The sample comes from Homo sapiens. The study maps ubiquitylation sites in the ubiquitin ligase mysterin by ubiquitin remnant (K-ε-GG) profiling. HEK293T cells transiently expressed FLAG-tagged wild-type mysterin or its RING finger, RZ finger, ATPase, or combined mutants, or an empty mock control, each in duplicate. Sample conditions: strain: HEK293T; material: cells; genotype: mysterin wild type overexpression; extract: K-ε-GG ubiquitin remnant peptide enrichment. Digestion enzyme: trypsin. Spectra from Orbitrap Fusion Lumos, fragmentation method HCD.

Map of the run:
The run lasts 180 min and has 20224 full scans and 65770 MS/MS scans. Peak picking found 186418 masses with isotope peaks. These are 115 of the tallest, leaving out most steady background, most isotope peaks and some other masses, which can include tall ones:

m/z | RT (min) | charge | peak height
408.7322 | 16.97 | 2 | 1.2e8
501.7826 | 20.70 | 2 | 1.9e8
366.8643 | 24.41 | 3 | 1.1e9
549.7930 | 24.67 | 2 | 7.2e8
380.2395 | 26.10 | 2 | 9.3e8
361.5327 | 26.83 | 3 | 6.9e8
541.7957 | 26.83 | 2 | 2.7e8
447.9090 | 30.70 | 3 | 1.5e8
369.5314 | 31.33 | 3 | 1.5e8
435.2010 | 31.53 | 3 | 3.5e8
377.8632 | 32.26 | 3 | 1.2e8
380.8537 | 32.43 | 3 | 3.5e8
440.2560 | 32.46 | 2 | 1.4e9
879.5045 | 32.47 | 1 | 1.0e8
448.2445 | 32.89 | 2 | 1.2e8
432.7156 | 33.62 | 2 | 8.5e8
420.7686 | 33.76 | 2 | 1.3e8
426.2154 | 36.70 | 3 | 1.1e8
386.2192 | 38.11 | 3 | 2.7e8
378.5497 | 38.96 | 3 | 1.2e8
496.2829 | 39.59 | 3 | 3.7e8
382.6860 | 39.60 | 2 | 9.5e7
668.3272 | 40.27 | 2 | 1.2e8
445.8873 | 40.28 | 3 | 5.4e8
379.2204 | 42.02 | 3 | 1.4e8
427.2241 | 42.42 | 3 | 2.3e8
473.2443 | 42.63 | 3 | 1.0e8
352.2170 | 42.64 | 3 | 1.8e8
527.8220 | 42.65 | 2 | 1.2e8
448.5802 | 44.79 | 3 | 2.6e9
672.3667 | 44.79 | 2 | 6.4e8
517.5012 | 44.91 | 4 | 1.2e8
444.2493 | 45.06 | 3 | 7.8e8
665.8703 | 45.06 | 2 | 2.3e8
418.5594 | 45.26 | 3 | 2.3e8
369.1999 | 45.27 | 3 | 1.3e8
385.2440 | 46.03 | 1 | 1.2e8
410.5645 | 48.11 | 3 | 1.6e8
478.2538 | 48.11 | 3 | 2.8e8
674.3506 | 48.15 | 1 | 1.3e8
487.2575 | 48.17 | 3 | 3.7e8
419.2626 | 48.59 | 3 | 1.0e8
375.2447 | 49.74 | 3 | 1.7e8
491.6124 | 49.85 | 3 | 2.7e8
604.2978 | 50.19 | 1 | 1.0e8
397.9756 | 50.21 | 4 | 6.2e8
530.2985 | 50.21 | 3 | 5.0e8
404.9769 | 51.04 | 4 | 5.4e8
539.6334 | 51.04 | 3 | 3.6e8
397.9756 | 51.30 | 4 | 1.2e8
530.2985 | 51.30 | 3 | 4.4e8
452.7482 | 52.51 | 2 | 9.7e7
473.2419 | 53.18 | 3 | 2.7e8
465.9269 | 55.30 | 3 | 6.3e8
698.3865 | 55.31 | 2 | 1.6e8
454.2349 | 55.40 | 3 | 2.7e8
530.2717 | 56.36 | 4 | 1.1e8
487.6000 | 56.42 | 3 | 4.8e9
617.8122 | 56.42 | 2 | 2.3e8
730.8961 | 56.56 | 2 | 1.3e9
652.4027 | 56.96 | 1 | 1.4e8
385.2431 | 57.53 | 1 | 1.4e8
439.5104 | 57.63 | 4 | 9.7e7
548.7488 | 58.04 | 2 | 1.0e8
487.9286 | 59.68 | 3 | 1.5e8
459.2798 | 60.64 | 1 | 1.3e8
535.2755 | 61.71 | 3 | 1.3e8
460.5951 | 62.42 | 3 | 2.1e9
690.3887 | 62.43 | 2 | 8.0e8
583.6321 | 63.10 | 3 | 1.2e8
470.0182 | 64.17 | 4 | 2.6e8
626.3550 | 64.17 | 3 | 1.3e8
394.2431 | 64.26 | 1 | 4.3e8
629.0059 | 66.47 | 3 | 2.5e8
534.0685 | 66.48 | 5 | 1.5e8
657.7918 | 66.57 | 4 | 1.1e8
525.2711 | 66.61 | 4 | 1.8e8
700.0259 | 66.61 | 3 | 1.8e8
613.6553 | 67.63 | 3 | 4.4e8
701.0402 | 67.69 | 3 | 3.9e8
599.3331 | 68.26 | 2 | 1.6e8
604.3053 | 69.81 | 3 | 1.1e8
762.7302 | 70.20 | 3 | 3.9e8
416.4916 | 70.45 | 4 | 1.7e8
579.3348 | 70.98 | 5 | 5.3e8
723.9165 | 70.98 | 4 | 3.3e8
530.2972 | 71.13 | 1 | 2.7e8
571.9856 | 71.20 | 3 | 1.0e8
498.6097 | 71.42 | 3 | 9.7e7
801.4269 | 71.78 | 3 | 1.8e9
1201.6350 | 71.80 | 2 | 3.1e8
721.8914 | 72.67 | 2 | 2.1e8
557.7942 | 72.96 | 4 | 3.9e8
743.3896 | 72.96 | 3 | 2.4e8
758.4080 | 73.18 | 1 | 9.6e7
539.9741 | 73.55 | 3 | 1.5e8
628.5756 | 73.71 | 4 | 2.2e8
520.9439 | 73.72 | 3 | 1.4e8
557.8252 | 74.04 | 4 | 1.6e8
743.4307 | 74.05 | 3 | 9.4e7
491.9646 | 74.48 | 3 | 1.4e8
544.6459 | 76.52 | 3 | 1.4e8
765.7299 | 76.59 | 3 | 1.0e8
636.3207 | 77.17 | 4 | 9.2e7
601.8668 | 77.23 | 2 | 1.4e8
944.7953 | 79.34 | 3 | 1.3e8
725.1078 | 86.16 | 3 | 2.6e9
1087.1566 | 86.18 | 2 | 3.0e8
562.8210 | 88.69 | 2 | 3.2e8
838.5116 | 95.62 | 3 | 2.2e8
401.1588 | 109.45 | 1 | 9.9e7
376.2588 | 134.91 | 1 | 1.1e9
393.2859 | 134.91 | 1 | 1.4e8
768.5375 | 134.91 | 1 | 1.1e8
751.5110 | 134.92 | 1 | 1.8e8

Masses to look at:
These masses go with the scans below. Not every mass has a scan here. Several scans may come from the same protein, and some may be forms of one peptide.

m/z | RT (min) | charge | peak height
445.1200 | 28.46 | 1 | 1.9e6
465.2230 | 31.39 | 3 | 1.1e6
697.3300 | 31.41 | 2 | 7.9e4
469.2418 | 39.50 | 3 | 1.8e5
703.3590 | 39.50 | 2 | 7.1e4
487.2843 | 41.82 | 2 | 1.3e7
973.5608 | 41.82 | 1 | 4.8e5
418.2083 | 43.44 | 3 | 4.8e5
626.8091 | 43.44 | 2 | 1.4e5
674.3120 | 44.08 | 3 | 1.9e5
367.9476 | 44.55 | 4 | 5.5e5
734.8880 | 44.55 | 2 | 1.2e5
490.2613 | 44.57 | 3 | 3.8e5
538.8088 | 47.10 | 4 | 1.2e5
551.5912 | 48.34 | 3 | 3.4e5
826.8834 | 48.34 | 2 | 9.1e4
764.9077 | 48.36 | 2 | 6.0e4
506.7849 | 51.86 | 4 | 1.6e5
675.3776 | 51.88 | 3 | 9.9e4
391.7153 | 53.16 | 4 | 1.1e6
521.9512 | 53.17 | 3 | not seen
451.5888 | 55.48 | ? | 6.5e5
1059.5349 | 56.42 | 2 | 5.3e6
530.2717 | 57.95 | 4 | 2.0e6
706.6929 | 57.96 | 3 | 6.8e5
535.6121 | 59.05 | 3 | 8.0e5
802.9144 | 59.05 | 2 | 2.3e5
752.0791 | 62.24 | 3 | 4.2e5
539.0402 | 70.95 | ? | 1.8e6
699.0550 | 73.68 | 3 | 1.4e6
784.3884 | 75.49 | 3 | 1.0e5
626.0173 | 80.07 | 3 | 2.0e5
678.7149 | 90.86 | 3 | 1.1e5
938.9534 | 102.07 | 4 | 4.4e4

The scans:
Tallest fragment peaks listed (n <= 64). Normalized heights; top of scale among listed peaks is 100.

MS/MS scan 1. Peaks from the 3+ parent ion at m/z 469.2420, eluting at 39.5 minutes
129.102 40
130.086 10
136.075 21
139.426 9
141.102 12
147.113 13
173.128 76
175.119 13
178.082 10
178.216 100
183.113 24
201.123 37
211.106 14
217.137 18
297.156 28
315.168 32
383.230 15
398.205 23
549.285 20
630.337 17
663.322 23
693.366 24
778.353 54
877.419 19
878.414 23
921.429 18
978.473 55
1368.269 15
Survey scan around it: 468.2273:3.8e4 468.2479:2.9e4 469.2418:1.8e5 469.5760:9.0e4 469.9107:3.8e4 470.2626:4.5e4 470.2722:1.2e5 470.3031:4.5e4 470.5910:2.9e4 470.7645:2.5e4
Matched peaks: 147.113 [y1 +K]; 549.285 [y3 +C[Carbamidomethyl]K[GG]]; 663.322 [y4 +N]; 778.353 [y5 +D]; 877.419 [y6 +V]; 978.473 [y7 +T]; 315.168 [b3 +INS]; 129.102 [y1-H2O]; 130.086 [y1-NH3]; 211.106 [b2-NH3]; 297.156 [b3-H2O]
ID: INSITVDNC[Carbamidomethyl]K[GG]K (0.99)
From: Adenylyl cyclase-associated protein 1 (CAP1, Q01518)

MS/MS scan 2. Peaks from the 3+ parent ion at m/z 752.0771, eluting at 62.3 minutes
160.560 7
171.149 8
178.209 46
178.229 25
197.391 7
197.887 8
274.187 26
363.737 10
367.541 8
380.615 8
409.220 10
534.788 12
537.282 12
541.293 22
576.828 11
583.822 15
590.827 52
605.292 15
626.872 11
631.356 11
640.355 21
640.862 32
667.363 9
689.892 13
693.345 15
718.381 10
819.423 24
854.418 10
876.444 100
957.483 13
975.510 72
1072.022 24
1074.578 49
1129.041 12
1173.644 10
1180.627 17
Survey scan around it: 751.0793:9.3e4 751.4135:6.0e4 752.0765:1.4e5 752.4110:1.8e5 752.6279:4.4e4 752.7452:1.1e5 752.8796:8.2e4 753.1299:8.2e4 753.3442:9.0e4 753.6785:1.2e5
Matched peaks: 274.187 [y2 +VR]; 605.292 [y5 +TDD]; 718.381 [y6 +I]; 819.423 [y7 +T]; 876.444 [y8 +G]; 975.510 [y9 +V]; 1074.578 [y10 +V]; 1173.644 [y11 +V]; 667.363 [b6]; 541.293 [b9²⁺ +K[GG]TA]; 1180.627 [b10 +V]; 590.827 [b10²⁺]; 640.355 [b11²⁺ +V]; 689.892 [b12²⁺ +V]; 957.483 [y9-H2O]; 631.356 [b11-H2O²⁺]; 640.862 [b11²⁺ 13C]
ID: LPGRENK[GG]TAVVVGTITDDVR (0.90)
From: Large ribosomal subunit protein eL18 (RPL18, Q07020)

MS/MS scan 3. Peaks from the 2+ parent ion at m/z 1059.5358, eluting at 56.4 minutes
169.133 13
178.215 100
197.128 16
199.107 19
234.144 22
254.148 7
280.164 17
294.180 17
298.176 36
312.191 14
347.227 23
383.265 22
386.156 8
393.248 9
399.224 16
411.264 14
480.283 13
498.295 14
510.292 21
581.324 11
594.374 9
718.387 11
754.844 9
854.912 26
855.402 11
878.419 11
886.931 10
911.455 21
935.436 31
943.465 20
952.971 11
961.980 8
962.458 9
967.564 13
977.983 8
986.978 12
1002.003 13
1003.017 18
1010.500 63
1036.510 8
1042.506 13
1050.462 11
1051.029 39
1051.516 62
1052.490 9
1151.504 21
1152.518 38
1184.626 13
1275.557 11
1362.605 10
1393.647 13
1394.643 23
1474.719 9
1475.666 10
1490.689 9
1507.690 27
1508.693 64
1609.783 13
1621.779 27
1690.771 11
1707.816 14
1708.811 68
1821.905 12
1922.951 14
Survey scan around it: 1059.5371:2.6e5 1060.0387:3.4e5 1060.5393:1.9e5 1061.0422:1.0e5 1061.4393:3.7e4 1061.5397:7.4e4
Matched peaks: 234.144 [y2 +SK]; 347.227 [y3 +L]; 510.292 [y4 +Y]; 581.324 [y5 +A]; 718.387 [y6 +H]; 878.419 [y7 +C[Carbamidomethyl]]; 935.436 [y8 +G]; 1050.462 [y9 +D]; 1151.504 [y10 +T]; 1393.647 [y11 +K[GG]]; 1507.690 [y12 +N]; 1707.816 [y14 +SI]; 197.128 [b2 +VP]; 298.176 [b3 +T]; 411.264 [b4 +I]; 498.295 [b5 +S]; 967.564 [b8 +INK[GG]]; 1490.689 [y12-NH3]; 1690.771 [y14-NH3]; 952.971 [y16-NH3²⁺]; 280.164 [b3-H2O]; 393.248 [b4-H2O]; 480.283 [b5-H2O]; 977.983 [b17-NH3²⁺]; 169.133 [a2]; 383.265 [a4]; 1051.029 [precursor-NH3²⁺]; 294.180 [int. PTI-H2O]; 312.191 [int. PTI]; 399.224 [int. PTIS]
ID: VPTISINK[GG]TDGC[Carbamidomethyl]HAYLSK (0.99)
From: Adenylyl cyclase-associated protein 1 (CAP1, Q01518)

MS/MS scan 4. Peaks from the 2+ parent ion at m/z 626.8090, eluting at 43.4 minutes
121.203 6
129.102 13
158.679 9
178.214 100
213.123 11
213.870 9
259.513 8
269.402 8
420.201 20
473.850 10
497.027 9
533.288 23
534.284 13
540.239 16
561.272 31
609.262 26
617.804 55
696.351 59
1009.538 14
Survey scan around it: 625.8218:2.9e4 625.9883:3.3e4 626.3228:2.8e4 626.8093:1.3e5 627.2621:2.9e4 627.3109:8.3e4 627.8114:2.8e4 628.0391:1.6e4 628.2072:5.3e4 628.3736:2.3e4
Matched peaks: 420.201 [y3 +NMR]; 533.288 [y4 +L]; 696.351 [y5 +Y]; 1009.538 [y7 +AK[GG]]; 540.239 [b4-NH3]; 617.804 [precursor-H2O²⁺]
ID: QDAK[GG]YLNMR (0.99)
From: Vesicle-trafficking protein SEC22b (SEC22B, O75396)

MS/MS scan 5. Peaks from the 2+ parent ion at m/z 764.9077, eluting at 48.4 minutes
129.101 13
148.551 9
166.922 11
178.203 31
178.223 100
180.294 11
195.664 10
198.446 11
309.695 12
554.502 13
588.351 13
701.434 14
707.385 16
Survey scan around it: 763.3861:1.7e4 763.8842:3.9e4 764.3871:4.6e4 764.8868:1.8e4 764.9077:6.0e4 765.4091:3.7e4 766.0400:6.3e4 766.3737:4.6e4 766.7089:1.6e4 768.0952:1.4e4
Matched peaks: 588.351 [y6]; 701.434 [y7 +I]; 129.101 [a2]
ID: VGADDQK[GG]IAAGTLR (0.60)
From: Diphthine methyl ester synthase (DPH5, Q9H2P9), if the peptide is right

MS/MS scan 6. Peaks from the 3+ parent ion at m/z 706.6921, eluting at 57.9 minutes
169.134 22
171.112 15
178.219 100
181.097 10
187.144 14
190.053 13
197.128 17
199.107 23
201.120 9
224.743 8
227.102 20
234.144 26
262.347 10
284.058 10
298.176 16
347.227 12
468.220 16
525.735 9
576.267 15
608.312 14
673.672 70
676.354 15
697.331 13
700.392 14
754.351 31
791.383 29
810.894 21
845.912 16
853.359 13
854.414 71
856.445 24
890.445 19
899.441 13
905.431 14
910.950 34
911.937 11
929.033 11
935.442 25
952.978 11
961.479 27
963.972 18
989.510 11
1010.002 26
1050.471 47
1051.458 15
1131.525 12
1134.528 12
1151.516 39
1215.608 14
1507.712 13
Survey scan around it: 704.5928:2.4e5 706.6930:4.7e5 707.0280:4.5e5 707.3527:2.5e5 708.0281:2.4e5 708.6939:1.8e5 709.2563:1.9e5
Same neutral mass as scan 3, at another charge, but 2 min later. Recurring here: that scan's b2, b3, y2, y3, y8, y9, y10 and y12.
Matched peaks: 234.144 [y2 +SK]; 347.227 [y3 +L]; 935.442 [y8]; 468.220 [y8²⁺]; 1050.471 [y9 +D]; 525.735 [y9²⁺]; 1151.516 [y10 +T]; 576.267 [y10²⁺]; 697.331 [y11²⁺ +K[GG]]; 1507.712 [y12 +N]; 754.351 [y12²⁺]; 810.894 [y13²⁺ +I]; 854.414 [y14²⁺ +S]; 910.950 [y15²⁺ +I]; 961.479 [y16²⁺ +T]; 1010.002 [y17²⁺ +P]; 673.672 [y17³⁺]; 197.128 [b2 +VP]; 298.176 [b3 +T]; 845.912 [y14-NH3²⁺]; 952.978 [y16-NH3²⁺]; 169.134 [a2]; 171.112 [int. PT-CO]; 181.097 [int. PT-H2O]; 199.107 [int. PT]
ID: VPTISINK[GG]TDGC[Carbamidomethyl]HAYLSK (0.99)
From: Adenylyl cyclase-associated protein 1 (CAP1, Q01518)

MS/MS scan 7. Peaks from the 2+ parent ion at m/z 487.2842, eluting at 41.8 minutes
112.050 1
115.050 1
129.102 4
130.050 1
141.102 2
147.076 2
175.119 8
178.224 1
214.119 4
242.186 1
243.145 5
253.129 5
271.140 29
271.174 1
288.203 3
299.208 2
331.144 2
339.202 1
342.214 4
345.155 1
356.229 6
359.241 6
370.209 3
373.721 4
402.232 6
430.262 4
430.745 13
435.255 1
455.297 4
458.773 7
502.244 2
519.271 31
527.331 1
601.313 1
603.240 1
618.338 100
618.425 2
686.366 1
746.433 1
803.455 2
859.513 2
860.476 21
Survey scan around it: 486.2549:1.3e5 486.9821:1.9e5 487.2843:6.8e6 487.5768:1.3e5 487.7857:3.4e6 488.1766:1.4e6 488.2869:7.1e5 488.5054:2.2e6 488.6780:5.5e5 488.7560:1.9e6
Matched peaks: 175.119 [y1 +R]; 288.203 [y2 +L]; 359.241 [y3 +A]; 519.271 [y4 +C[Carbamidomethyl]]; 618.338 [y5 +V]; 860.476 [y6 +K[GG]]; 430.745 [y6²⁺]; 356.229 [b2 +LK[GG]]; 455.297 [b3 +V]; 686.366 [b5 +C[Carbamidomethyl]A]; 271.174 [y2-NH3]; 342.214 [y3-NH3]; 502.244 [y4-NH3]; 601.313 [y5-NH3]; 339.202 [b2-NH3]; 331.144 [int. VC[Carbamidomethyl]A]
ID: LK[GG]VC[Carbamidomethyl]ALR (0.99)
From: Large ribosomal subunit protein eL18 (RPL18, Q07020)

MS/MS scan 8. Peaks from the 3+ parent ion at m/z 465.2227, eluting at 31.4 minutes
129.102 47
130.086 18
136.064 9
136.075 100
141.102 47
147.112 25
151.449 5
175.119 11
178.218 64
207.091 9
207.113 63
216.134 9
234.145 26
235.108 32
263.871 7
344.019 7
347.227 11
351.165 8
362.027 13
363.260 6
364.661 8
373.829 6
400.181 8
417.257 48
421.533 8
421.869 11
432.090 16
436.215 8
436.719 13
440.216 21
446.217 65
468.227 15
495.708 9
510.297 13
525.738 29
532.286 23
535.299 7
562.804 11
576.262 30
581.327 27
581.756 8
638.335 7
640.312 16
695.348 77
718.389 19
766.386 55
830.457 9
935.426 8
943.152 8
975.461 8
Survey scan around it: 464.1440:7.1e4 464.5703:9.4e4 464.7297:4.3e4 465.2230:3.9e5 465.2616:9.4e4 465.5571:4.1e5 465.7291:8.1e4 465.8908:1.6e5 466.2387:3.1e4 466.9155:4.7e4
Against scan 6, this peptide measures about 724.41 Da lighter. The peaks in common include scan 6's y2, y3, y8, y8²⁺, y9²⁺ and y10²⁺.
Matched peaks: 147.112 [y1 +K]; 234.145 [y2 +S]; 347.227 [y3 +L]; 510.297 [y4 +Y]; 581.327 [y5 +A]; 718.389 [y6 +H]; 935.426 [y8 +GC[Carbamidomethyl]]; 468.227 [y8²⁺]; 525.738 [y9²⁺ +D]; 576.262 [y10²⁺ +T]; 640.312 [y11²⁺ +K]; 129.102 [y1-H2O]; 130.086 [y1-NH3]; 216.134 [y2-H2O]; 136.075 [imm Y]
ID: NKTDGC[Carbamidomethyl]HAYLSK (0.99)
From: Adenylyl cyclase-associated protein 1 (CAP1, Q01518)

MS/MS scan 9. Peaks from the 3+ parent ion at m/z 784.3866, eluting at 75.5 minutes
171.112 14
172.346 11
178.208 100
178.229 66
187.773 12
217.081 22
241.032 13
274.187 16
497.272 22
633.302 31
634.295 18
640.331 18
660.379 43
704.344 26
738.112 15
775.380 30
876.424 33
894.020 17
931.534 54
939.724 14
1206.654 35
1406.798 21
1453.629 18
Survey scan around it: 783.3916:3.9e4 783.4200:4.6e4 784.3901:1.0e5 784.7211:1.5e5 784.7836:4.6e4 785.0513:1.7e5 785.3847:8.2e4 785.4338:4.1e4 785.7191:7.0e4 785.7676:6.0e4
Matched peaks: 274.187 [y2 +VR]; 633.302 [y5 +PM[Oxidation]D]; 704.344 [y6 +A]; 775.380 [y7 +A]; 876.424 [y8 +T]; 497.272 [b5]
ID: APTNIVYK[GG]IDDMTAAPM[Oxidation]DVR (0.90)
From: Replication protein A 32 kDa subunit (RPA2, P15927)

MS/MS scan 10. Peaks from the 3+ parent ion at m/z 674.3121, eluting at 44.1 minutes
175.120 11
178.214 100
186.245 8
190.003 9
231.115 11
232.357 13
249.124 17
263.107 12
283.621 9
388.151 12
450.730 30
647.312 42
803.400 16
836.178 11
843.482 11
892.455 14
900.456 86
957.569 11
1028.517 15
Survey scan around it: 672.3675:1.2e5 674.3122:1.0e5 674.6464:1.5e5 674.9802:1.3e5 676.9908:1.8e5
Matched peaks: 175.120 [y1 +R]; 647.312 [y5]; 803.400 [y7 +GV]; 900.456 [y8 +P]; 450.730 [y8²⁺]; 1028.517 [y9 +Q]; 388.151 [b3-H2O]; 249.124 [a2]
ID: EFEEESK[GG]QPGVSEQQR (0.90)
From: Metastasis-associated protein MTA2 (MTA2, O94776)

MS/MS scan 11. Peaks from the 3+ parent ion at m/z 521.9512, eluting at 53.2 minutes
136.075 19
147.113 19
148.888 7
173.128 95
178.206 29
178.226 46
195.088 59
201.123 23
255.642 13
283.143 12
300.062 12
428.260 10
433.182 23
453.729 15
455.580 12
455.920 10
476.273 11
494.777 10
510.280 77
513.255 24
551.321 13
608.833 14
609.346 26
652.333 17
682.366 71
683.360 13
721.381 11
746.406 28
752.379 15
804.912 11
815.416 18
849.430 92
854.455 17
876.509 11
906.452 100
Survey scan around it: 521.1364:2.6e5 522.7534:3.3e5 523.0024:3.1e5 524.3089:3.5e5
Matched peaks: 510.280 [y4]; 255.642 [y4²⁺]; 609.346 [y5 +V]; 746.406 [y6 +H]; 494.777 [y7²⁺ +K[GG]]; 551.321 [y8²⁺ +L]; 608.833 [y9²⁺ +D]; 682.366 [y10²⁺ +F]; 201.123 [b2 +SI]; 173.128 [a2]
ID: SIFDLK[GG]HVPHTR (0.99)
From: Integrator complex assembly factor WDR73 (WDR73, Q6P4I2)

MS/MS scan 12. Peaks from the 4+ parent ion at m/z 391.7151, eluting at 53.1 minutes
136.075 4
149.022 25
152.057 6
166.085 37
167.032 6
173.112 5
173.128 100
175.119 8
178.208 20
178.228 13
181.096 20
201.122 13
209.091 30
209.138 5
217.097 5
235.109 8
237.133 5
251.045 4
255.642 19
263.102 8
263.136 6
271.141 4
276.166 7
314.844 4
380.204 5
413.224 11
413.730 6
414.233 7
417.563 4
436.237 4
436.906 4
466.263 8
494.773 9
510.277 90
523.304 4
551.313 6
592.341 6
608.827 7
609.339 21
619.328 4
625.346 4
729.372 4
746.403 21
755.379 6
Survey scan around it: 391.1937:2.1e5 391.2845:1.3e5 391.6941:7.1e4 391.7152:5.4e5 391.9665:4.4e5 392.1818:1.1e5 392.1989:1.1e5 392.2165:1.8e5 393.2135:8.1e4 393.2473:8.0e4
The same neutral mass as scan 11, at another charge and at about the same time. Shared peaks include scan 11's b2, y4, y4²⁺, y5, y6, y7²⁺, y8²⁺ and y9²⁺.
Matched peaks: 175.119 [y1 +R]; 276.166 [y2 +T]; 413.224 [y3 +H]; 510.277 [y4 +P]; 255.642 [y4²⁺]; 609.339 [y5 +V]; 746.403 [y6 +H]; 494.773 [y7²⁺ +K[GG]]; 551.313 [y8²⁺ +L]; 608.827 [y9²⁺ +D]; 201.122 [b2 +SI]; 729.372 [y6-NH3]; 173.128 [a2]; 209.138 [int. HV-CO]; 237.133 [int. HV]; 263.102 [int. FD]; 380.204 [int. K[GG]H]
ID: SIFDLK[GG]HVPHTR (0.99)
From: Integrator complex assembly factor WDR73 (WDR73, Q6P4I2)

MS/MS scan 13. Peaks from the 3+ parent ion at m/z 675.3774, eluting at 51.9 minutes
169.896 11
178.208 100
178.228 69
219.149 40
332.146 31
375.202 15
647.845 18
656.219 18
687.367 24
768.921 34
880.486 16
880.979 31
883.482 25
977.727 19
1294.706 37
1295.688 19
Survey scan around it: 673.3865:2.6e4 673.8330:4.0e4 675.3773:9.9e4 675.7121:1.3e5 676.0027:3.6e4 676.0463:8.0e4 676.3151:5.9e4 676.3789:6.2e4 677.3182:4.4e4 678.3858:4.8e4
Matched peaks: 687.367 [y6]; 883.482 [y8 +PV]; 1294.706 [y12]; 647.845 [y12²⁺]; 768.921 [y13²⁺ +K[GG]]; 375.202 [b3 +FVQ]; 880.979 [y15-NH3²⁺]; 880.486 [b15-NH3²⁺]; 219.149 [a2]
ID: FVQLK[GG]PGEKPVPVDQTK (0.90)
From: Mediator of RNA polymerase II transcription subunit 6 (MED6, O75586)

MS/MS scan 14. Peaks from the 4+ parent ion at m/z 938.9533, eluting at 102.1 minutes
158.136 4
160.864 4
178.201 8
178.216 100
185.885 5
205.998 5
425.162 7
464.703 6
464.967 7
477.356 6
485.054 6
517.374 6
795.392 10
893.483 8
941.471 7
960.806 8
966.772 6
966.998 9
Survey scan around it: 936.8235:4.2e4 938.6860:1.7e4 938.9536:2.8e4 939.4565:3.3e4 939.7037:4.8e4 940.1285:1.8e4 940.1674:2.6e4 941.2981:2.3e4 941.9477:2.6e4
Matched peaks: 795.392 [y12²⁺]; 893.483 [y14²⁺ +PV]; 966.998 [y15²⁺ +F]
ID: SSEMNVLIPTEGGDFNEFPVPEQFKTLWNGQK[GG] (0.35); else SSEMNVLIPTEGGDFNEFPVPEQFK[GG]TLWNGQK (0.20)
The fragments leave the site open.
From: Adenylyl cyclase-associated protein 1 (CAP1, Q01518), if the peptide is right

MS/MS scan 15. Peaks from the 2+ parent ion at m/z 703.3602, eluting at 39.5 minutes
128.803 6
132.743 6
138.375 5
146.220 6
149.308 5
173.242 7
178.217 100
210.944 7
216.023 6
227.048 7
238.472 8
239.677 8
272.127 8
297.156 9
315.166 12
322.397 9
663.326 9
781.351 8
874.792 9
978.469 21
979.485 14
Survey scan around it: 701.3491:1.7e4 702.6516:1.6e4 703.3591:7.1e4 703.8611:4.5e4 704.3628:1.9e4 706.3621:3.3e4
Same neutral mass as scan 1, in a different charge state and at about the same time. Shared peaks include that scan's b3, y4 and y7.
Matched peaks: 663.326 [y4]; 978.469 [y7 +TVD]; 315.166 [b3 +INS]; 297.156 [b3-H2O]
ID: INSITVDNC[Carbamidomethyl]K[GG]K (0.85)
From: Adenylyl cyclase-associated protein 1 (CAP1, Q01518)

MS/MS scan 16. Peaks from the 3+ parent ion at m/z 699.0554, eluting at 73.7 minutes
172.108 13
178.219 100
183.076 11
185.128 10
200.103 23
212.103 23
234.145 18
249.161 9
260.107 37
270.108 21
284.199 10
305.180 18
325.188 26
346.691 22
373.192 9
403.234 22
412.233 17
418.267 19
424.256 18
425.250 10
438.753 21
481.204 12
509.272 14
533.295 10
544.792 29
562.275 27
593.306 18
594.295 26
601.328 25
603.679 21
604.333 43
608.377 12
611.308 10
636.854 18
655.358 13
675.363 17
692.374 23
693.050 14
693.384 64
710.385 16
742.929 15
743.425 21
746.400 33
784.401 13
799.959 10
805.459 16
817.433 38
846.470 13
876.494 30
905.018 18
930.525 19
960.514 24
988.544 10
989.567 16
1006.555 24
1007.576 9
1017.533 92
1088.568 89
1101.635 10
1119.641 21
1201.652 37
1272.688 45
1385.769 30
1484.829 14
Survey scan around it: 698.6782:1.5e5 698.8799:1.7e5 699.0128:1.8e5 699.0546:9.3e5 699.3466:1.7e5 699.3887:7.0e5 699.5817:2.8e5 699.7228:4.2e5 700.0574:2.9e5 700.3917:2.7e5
Matched peaks: 234.145 [y2 +SK]; 305.180 [y3 +A]; 418.267 [y4 +L]; 533.295 [y5 +D]; 604.333 [y6 +A]; 846.470 [y7 +K[GG]]; 960.514 [y8 +N]; 1017.533 [y9 +G]; 509.272 [y9²⁺]; 1088.568 [y10 +A]; 544.792 [y10²⁺]; 1201.652 [y11 +L]; 601.328 [y11²⁺]; 1272.688 [y12 +A]; 636.854 [y12²⁺]; 1385.769 [y13 +I]; 693.384 [y13²⁺]; 1484.829 [y14 +V]; 742.929 [y14²⁺]; 905.018 [y17²⁺ +PNI]; 603.679 [y17³⁺]; 200.103 [b2 +QA]; 611.308 [b6]; 710.385 [b7 +V]; 1007.576 [b10 +IAL]; 183.076 [b2-NH3]; 270.108 [b3-NH3]; 481.204 [b5-NH3]; 593.306 [b6-H2O]; 594.295 [b6-NH3]; 692.374 [b7-H2O]; 805.459 [b8-H2O]; 876.494 [b9-H2O]; 989.567 [b10-H2O]; 172.108 [a2]; 693.050 [precursor-H2O³⁺]; 185.128 [int. IA]; 212.103 [int. PN]; 284.199 [int. VIA]; 325.188 [int. PNI]; 424.256 [int. PNIV]; 608.377 [int. PNIVIA]; 743.425 [y14²⁺ 13C]
ID: QASPNIVIALAGNK[GG]ADLASK (0.99)
From: Ras-related protein Rab-5C (RAB5C, P51148)

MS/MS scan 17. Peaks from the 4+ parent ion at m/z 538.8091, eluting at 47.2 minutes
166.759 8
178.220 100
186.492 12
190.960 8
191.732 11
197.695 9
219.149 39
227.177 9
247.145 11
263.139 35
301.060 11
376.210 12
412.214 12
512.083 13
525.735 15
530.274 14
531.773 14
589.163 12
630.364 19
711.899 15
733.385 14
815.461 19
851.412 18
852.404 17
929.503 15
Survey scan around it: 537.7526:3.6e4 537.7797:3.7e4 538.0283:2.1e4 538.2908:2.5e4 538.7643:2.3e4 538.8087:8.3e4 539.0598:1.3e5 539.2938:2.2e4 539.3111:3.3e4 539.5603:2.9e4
Matched peaks: 733.385 [y5]; 929.503 [y7 +PV]; 247.145 [b2 +FV]; 219.149 [a2]
ID: FVQLKPGEKPVPVDQTK[GG]K (0.40); else FVQLK[GG]PGEKPVPVDQTKK (0.15)
The fragments leave the site open.
From: Mediator of RNA polymerase II transcription subunit 6 (MED6, O75586), if the peptide is right

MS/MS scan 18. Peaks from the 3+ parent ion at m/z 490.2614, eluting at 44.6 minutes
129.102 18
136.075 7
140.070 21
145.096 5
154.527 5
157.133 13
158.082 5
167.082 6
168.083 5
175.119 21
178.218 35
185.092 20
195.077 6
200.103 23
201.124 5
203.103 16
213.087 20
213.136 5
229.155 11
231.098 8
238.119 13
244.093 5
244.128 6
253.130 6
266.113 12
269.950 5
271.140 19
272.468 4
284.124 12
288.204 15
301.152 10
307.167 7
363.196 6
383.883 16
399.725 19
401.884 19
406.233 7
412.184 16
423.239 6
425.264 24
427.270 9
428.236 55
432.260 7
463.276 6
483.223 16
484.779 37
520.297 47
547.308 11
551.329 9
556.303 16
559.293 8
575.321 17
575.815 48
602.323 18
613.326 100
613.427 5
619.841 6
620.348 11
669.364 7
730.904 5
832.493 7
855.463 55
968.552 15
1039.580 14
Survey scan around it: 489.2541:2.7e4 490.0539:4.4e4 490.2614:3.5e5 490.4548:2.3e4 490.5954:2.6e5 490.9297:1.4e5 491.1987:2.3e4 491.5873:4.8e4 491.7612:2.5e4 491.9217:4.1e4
Matched peaks: 175.119 [y1 +R]; 288.204 [y2 +I]; 425.264 [y3 +H]; 213.136 [y3²⁺]; 556.303 [y4 +M]; 613.326 [y5 +G]; 307.167 [y5²⁺]; 855.463 [y6 +K[GG]]; 428.236 [y6²⁺]; 968.552 [y7 +I]; 484.779 [y7²⁺]; 1039.580 [y8 +A]; 520.297 [y8²⁺]; 619.841 [y10²⁺ +AQ]; 231.098 [b2 +ET]; 575.815 [y9-NH3²⁺]; 213.087 [b2-H2O]; 284.124 [b3-H2O]; 412.184 [b4-H2O]; 483.223 [b5-H2O]; 203.103 [a2]; 200.103 [int. AQ]; 271.140 [int. AQA]; 301.152 [int. TAQ]; 427.270 [int. AIK[GG]]
ID: ETAQAIK[GG]GMHIR (0.99)
From: Large ribosomal subunit protein uL22 (RPL17, P18621)

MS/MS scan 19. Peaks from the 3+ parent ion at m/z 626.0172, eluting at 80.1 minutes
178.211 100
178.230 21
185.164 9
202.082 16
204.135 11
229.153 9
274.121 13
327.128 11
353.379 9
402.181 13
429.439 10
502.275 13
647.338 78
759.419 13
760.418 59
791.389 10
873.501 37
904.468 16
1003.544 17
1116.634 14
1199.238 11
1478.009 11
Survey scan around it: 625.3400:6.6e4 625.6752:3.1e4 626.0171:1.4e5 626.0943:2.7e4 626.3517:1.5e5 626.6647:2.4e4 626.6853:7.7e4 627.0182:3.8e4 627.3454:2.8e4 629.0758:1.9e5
Matched peaks: 204.135 [y2 +GK]; 647.338 [y7]; 760.418 [y8 +L]; 873.501 [y9 +L]; 274.121 [b2 +IC[Carbamidomethyl]]; 402.181 [b3 +Q]; 791.389 [b5 +FK[GG]]; 904.468 [b6 +L]; 1003.544 [b7 +V]; 502.275 [b7²⁺]; 1116.634 [b8 +L]
ID: IC[Carbamidomethyl]QFK[GG]LVLLGESAVGK (0.99)
From: Ras-related protein Rab-5C (RAB5C, P51148) (or a close relative)

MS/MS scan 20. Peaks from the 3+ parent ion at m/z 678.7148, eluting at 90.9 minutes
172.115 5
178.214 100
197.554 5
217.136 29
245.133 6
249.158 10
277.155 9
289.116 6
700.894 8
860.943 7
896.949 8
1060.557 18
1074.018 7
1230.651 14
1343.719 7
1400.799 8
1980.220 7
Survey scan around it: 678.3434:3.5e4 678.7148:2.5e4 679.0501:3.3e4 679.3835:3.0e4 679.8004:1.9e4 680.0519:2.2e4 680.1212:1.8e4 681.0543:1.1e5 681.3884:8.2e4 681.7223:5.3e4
Matched peaks: 1060.557 [y9]; 1230.651 [y11 +GL]; 1400.799 [y13 +GL]; 700.894 [y13²⁺]; 245.133 [b2 +ML]; 217.136 [a2]
ID: MLYLIGLGLGDAK[GG]DITVK (0.50); else MLYLIGLGLGDAKDITVK[GG] (0.10)
The fragments leave the site open.
From: Diphthine methyl ester synthase (DPH5, Q9H2P9), if the peptide is right

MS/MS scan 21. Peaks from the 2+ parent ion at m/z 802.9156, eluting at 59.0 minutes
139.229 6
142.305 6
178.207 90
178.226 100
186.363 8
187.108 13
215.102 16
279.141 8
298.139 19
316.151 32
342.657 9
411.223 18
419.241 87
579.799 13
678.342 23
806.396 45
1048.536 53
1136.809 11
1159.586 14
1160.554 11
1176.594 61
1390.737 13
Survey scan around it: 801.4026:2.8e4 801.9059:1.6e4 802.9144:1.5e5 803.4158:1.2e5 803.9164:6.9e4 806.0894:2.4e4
Matched peaks: 419.241 [y3 +PFR]; 678.342 [y5 +C[Carbamidomethyl]V]; 806.396 [y6 +Q]; 1048.536 [y7 +K[GG]]; 1176.594 [y8 +Q]; 1390.737 [y10 +TL]; 215.102 [b2 +DV]; 316.151 [b3 +T]; 1159.586 [y8-NH3]; 298.139 [b3-H2O]; 411.223 [b4-H2O]; 187.108 [a2]
ID: DVTLQK[GG]QC[Carbamidomethyl]VPFR (0.99)
From: Large ribosomal subunit protein uL22 (RPL17, P18621)

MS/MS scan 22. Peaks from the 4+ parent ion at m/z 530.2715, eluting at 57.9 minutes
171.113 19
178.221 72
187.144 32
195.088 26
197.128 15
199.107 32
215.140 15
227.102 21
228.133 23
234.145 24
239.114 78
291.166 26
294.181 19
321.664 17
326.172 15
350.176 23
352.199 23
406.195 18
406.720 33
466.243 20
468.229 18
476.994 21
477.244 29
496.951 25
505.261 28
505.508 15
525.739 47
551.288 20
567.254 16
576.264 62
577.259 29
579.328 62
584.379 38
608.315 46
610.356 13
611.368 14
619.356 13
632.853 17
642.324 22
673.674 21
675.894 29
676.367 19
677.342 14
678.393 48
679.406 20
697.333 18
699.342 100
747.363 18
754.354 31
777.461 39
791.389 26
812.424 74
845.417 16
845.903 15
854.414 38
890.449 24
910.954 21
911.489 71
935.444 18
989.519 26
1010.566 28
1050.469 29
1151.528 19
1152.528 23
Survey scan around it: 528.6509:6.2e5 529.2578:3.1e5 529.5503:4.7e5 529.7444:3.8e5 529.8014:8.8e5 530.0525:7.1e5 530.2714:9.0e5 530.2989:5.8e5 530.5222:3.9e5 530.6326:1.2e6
The same neutral mass as scan 3, at another charge, but 2 min later. Recurring here: scan 3's b2, y2, y8, y9 and y10.
Matched peaks: 234.145 [y2 +SK]; 291.166 [y5²⁺ +AYL]; 935.444 [y8 +GC[Carbamidomethyl]H]; 468.229 [y8²⁺]; 1050.469 [y9 +D]; 525.739 [y9²⁺]; 1151.528 [y10 +T]; 576.264 [y10²⁺]; 697.333 [y11²⁺ +K[GG]]; 754.354 [y12²⁺ +N]; 854.414 [y14²⁺ +SI]; 910.954 [y15²⁺ +I]; 673.674 [y17³⁺ +PT]; 505.508 [y17⁴⁺]; 197.128 [b2 +VP]; 567.254 [y10-H2O²⁺]; 845.417 [y14-H2O²⁺]; 845.903 [y14-NH3²⁺]; 1152.528 [y10 13C]
ID: VPTISINK[GG]TDGC[Carbamidomethyl]HAYLSK (0.99)
From: Adenylyl cyclase-associated protein 1 (CAP1, Q01518)

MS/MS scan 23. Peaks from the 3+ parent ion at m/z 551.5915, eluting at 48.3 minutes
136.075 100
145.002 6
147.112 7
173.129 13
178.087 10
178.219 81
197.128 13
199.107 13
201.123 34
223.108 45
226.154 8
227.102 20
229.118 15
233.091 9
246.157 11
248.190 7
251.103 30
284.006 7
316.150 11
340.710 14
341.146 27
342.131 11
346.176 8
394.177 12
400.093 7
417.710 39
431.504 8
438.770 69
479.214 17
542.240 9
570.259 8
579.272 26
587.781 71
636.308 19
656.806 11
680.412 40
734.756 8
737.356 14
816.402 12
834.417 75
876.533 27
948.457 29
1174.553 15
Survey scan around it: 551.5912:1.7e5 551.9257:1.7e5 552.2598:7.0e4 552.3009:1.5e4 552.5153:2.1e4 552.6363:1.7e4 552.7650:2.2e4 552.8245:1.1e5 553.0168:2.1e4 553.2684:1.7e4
Matched peaks: 147.112 [y1 +K]; 394.177 [y3 +SC[Carbamidomethyl]]; 636.308 [y4 +K[GG]]; 737.356 [y5 +T]; 834.417 [y6 +P]; 417.710 [y6²⁺]; 948.457 [y7 +N]; 1174.553 [y9 +PE]; 587.781 [y9²⁺]; 251.103 [b2 +YS]; 479.214 [b4 +LD]; 816.402 [y6-H2O]; 579.272 [y9-NH3²⁺]; 233.091 [b2-H2O]; 346.176 [b3-H2O]; 223.108 [a2]; 173.129 [int. SL-CO]; 199.107 [int. PT]; 201.123 [int. SL]; 227.102 [int. PE]; 229.118 [int. LD]; 316.150 [int. SLD]; 341.146 [int. PEN]; 342.131 [int. DPE]; 136.075 [imm Y]
ID: YSLDPENPTK[GG]SC[Carbamidomethyl]K (0.99)
From: Large ribosomal subunit protein uL22 (RPL17, P18621)

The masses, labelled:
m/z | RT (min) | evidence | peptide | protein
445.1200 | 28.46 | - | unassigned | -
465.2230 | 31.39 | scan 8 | NKTDGC[Carbamidomethyl]HAYLSK | CAP1
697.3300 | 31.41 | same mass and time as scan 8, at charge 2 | NKTDGC[Carbamidomethyl]HAYLSK | CAP1
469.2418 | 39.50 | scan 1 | INSITVDNC[Carbamidomethyl]K[GG]K | CAP1
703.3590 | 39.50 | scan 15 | INSITVDNC[Carbamidomethyl]K[GG]K | CAP1
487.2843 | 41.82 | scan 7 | LK[GG]VC[Carbamidomethyl]ALR | RPL18
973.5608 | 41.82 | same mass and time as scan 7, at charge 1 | LK[GG]VC[Carbamidomethyl]ALR | RPL18
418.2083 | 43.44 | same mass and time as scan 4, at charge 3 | QDAK[GG]YLNMR | SEC22B
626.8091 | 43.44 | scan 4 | QDAK[GG]YLNMR | SEC22B
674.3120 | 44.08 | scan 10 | EFEEESK[GG]QPGVSEQQR | MTA2
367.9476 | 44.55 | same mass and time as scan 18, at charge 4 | ETAQAIK[GG]GMHIR | RPL17
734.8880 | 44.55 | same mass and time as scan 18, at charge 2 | ETAQAIK[GG]GMHIR | RPL17
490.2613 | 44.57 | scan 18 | ETAQAIK[GG]GMHIR | RPL17
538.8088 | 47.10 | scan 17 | FVQLKPGEKPVPVDQTK[GG]K (only a guess) | MED6, if the peptide is right
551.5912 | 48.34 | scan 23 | YSLDPENPTK[GG]SC[Carbamidomethyl]K | RPL17
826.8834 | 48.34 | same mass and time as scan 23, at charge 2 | YSLDPENPTK[GG]SC[Carbamidomethyl]K | RPL17
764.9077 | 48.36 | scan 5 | VGADDQK[GG]IAAGTLR (uncertain) | DPH5, if the peptide is right
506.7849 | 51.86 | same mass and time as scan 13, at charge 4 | FVQLK[GG]PGEKPVPVDQTK | MED6
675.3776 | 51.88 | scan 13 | FVQLK[GG]PGEKPVPVDQTK | MED6
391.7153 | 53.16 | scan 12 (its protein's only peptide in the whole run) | SIFDLK[GG]HVPHTR | WDR73 (rests on one peptide)
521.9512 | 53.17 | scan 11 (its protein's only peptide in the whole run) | SIFDLK[GG]HVPHTR | WDR73 (rests on one peptide)
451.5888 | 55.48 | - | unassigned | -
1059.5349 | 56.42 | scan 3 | VPTISINK[GG]TDGC[Carbamidomethyl]HAYLSK | CAP1
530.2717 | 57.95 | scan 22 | VPTISINK[GG]TDGC[Carbamidomethyl]HAYLSK | CAP1
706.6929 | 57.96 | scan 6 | VPTISINK[GG]TDGC[Carbamidomethyl]HAYLSK | CAP1
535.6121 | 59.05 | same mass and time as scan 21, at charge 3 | DVTLQK[GG]QC[Carbamidomethyl]VPFR | RPL17
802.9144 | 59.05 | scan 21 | DVTLQK[GG]QC[Carbamidomethyl]VPFR | RPL17
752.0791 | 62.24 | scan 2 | LPGRENK[GG]TAVVVGTITDDVR | RPL18
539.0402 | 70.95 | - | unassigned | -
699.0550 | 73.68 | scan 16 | QASPNIVIALAGNK[GG]ADLASK | RAB5C
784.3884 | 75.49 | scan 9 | APTNIVYK[GG]IDDMTAAPM[Oxidation]DVR | RPA2
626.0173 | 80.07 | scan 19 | IC[Carbamidomethyl]QFK[GG]LVLLGESAVGK | RAB5C (or a close relative)
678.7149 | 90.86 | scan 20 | MLYLIGLGLGDAK[GG]DITVK (uncertain) | DPH5, if the peptide is right
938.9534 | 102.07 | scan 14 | SSEMNVLIPTEGGDFNEFPVPEQFKTLWNGQK[GG] (only a guess) | CAP1, if the peptide is right

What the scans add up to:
- Scans 1, 3, 6, 8, 15 and 22: 3 peptides of Adenylyl cyclase-associated protein 1 (CAP1, Q01518). These scans cover residues 367-377 and 405-422 of its 475 residues. Scan 14 may belong here too.
- Scans 2 and 7: 2 peptides of Large ribosomal subunit protein eL18 (RPL18, Q07020). These scans cover residues 72-91 and 98-104 of its 188 residues.
- Scans 16 and 19: 2 peptides of Ras-related protein Rab-5C (RAB5C, P51148). These scans cover residues 19-34 and 122-141 of its 216 residues. 1 of the peptides could also come from a close relative.
- Scans 18, 21 and 23: 3 peptides of Large ribosomal subunit protein uL22 (RPL17, P18621). These scans cover residues 4-16, 31-42 and 50-61 of its 184 residues.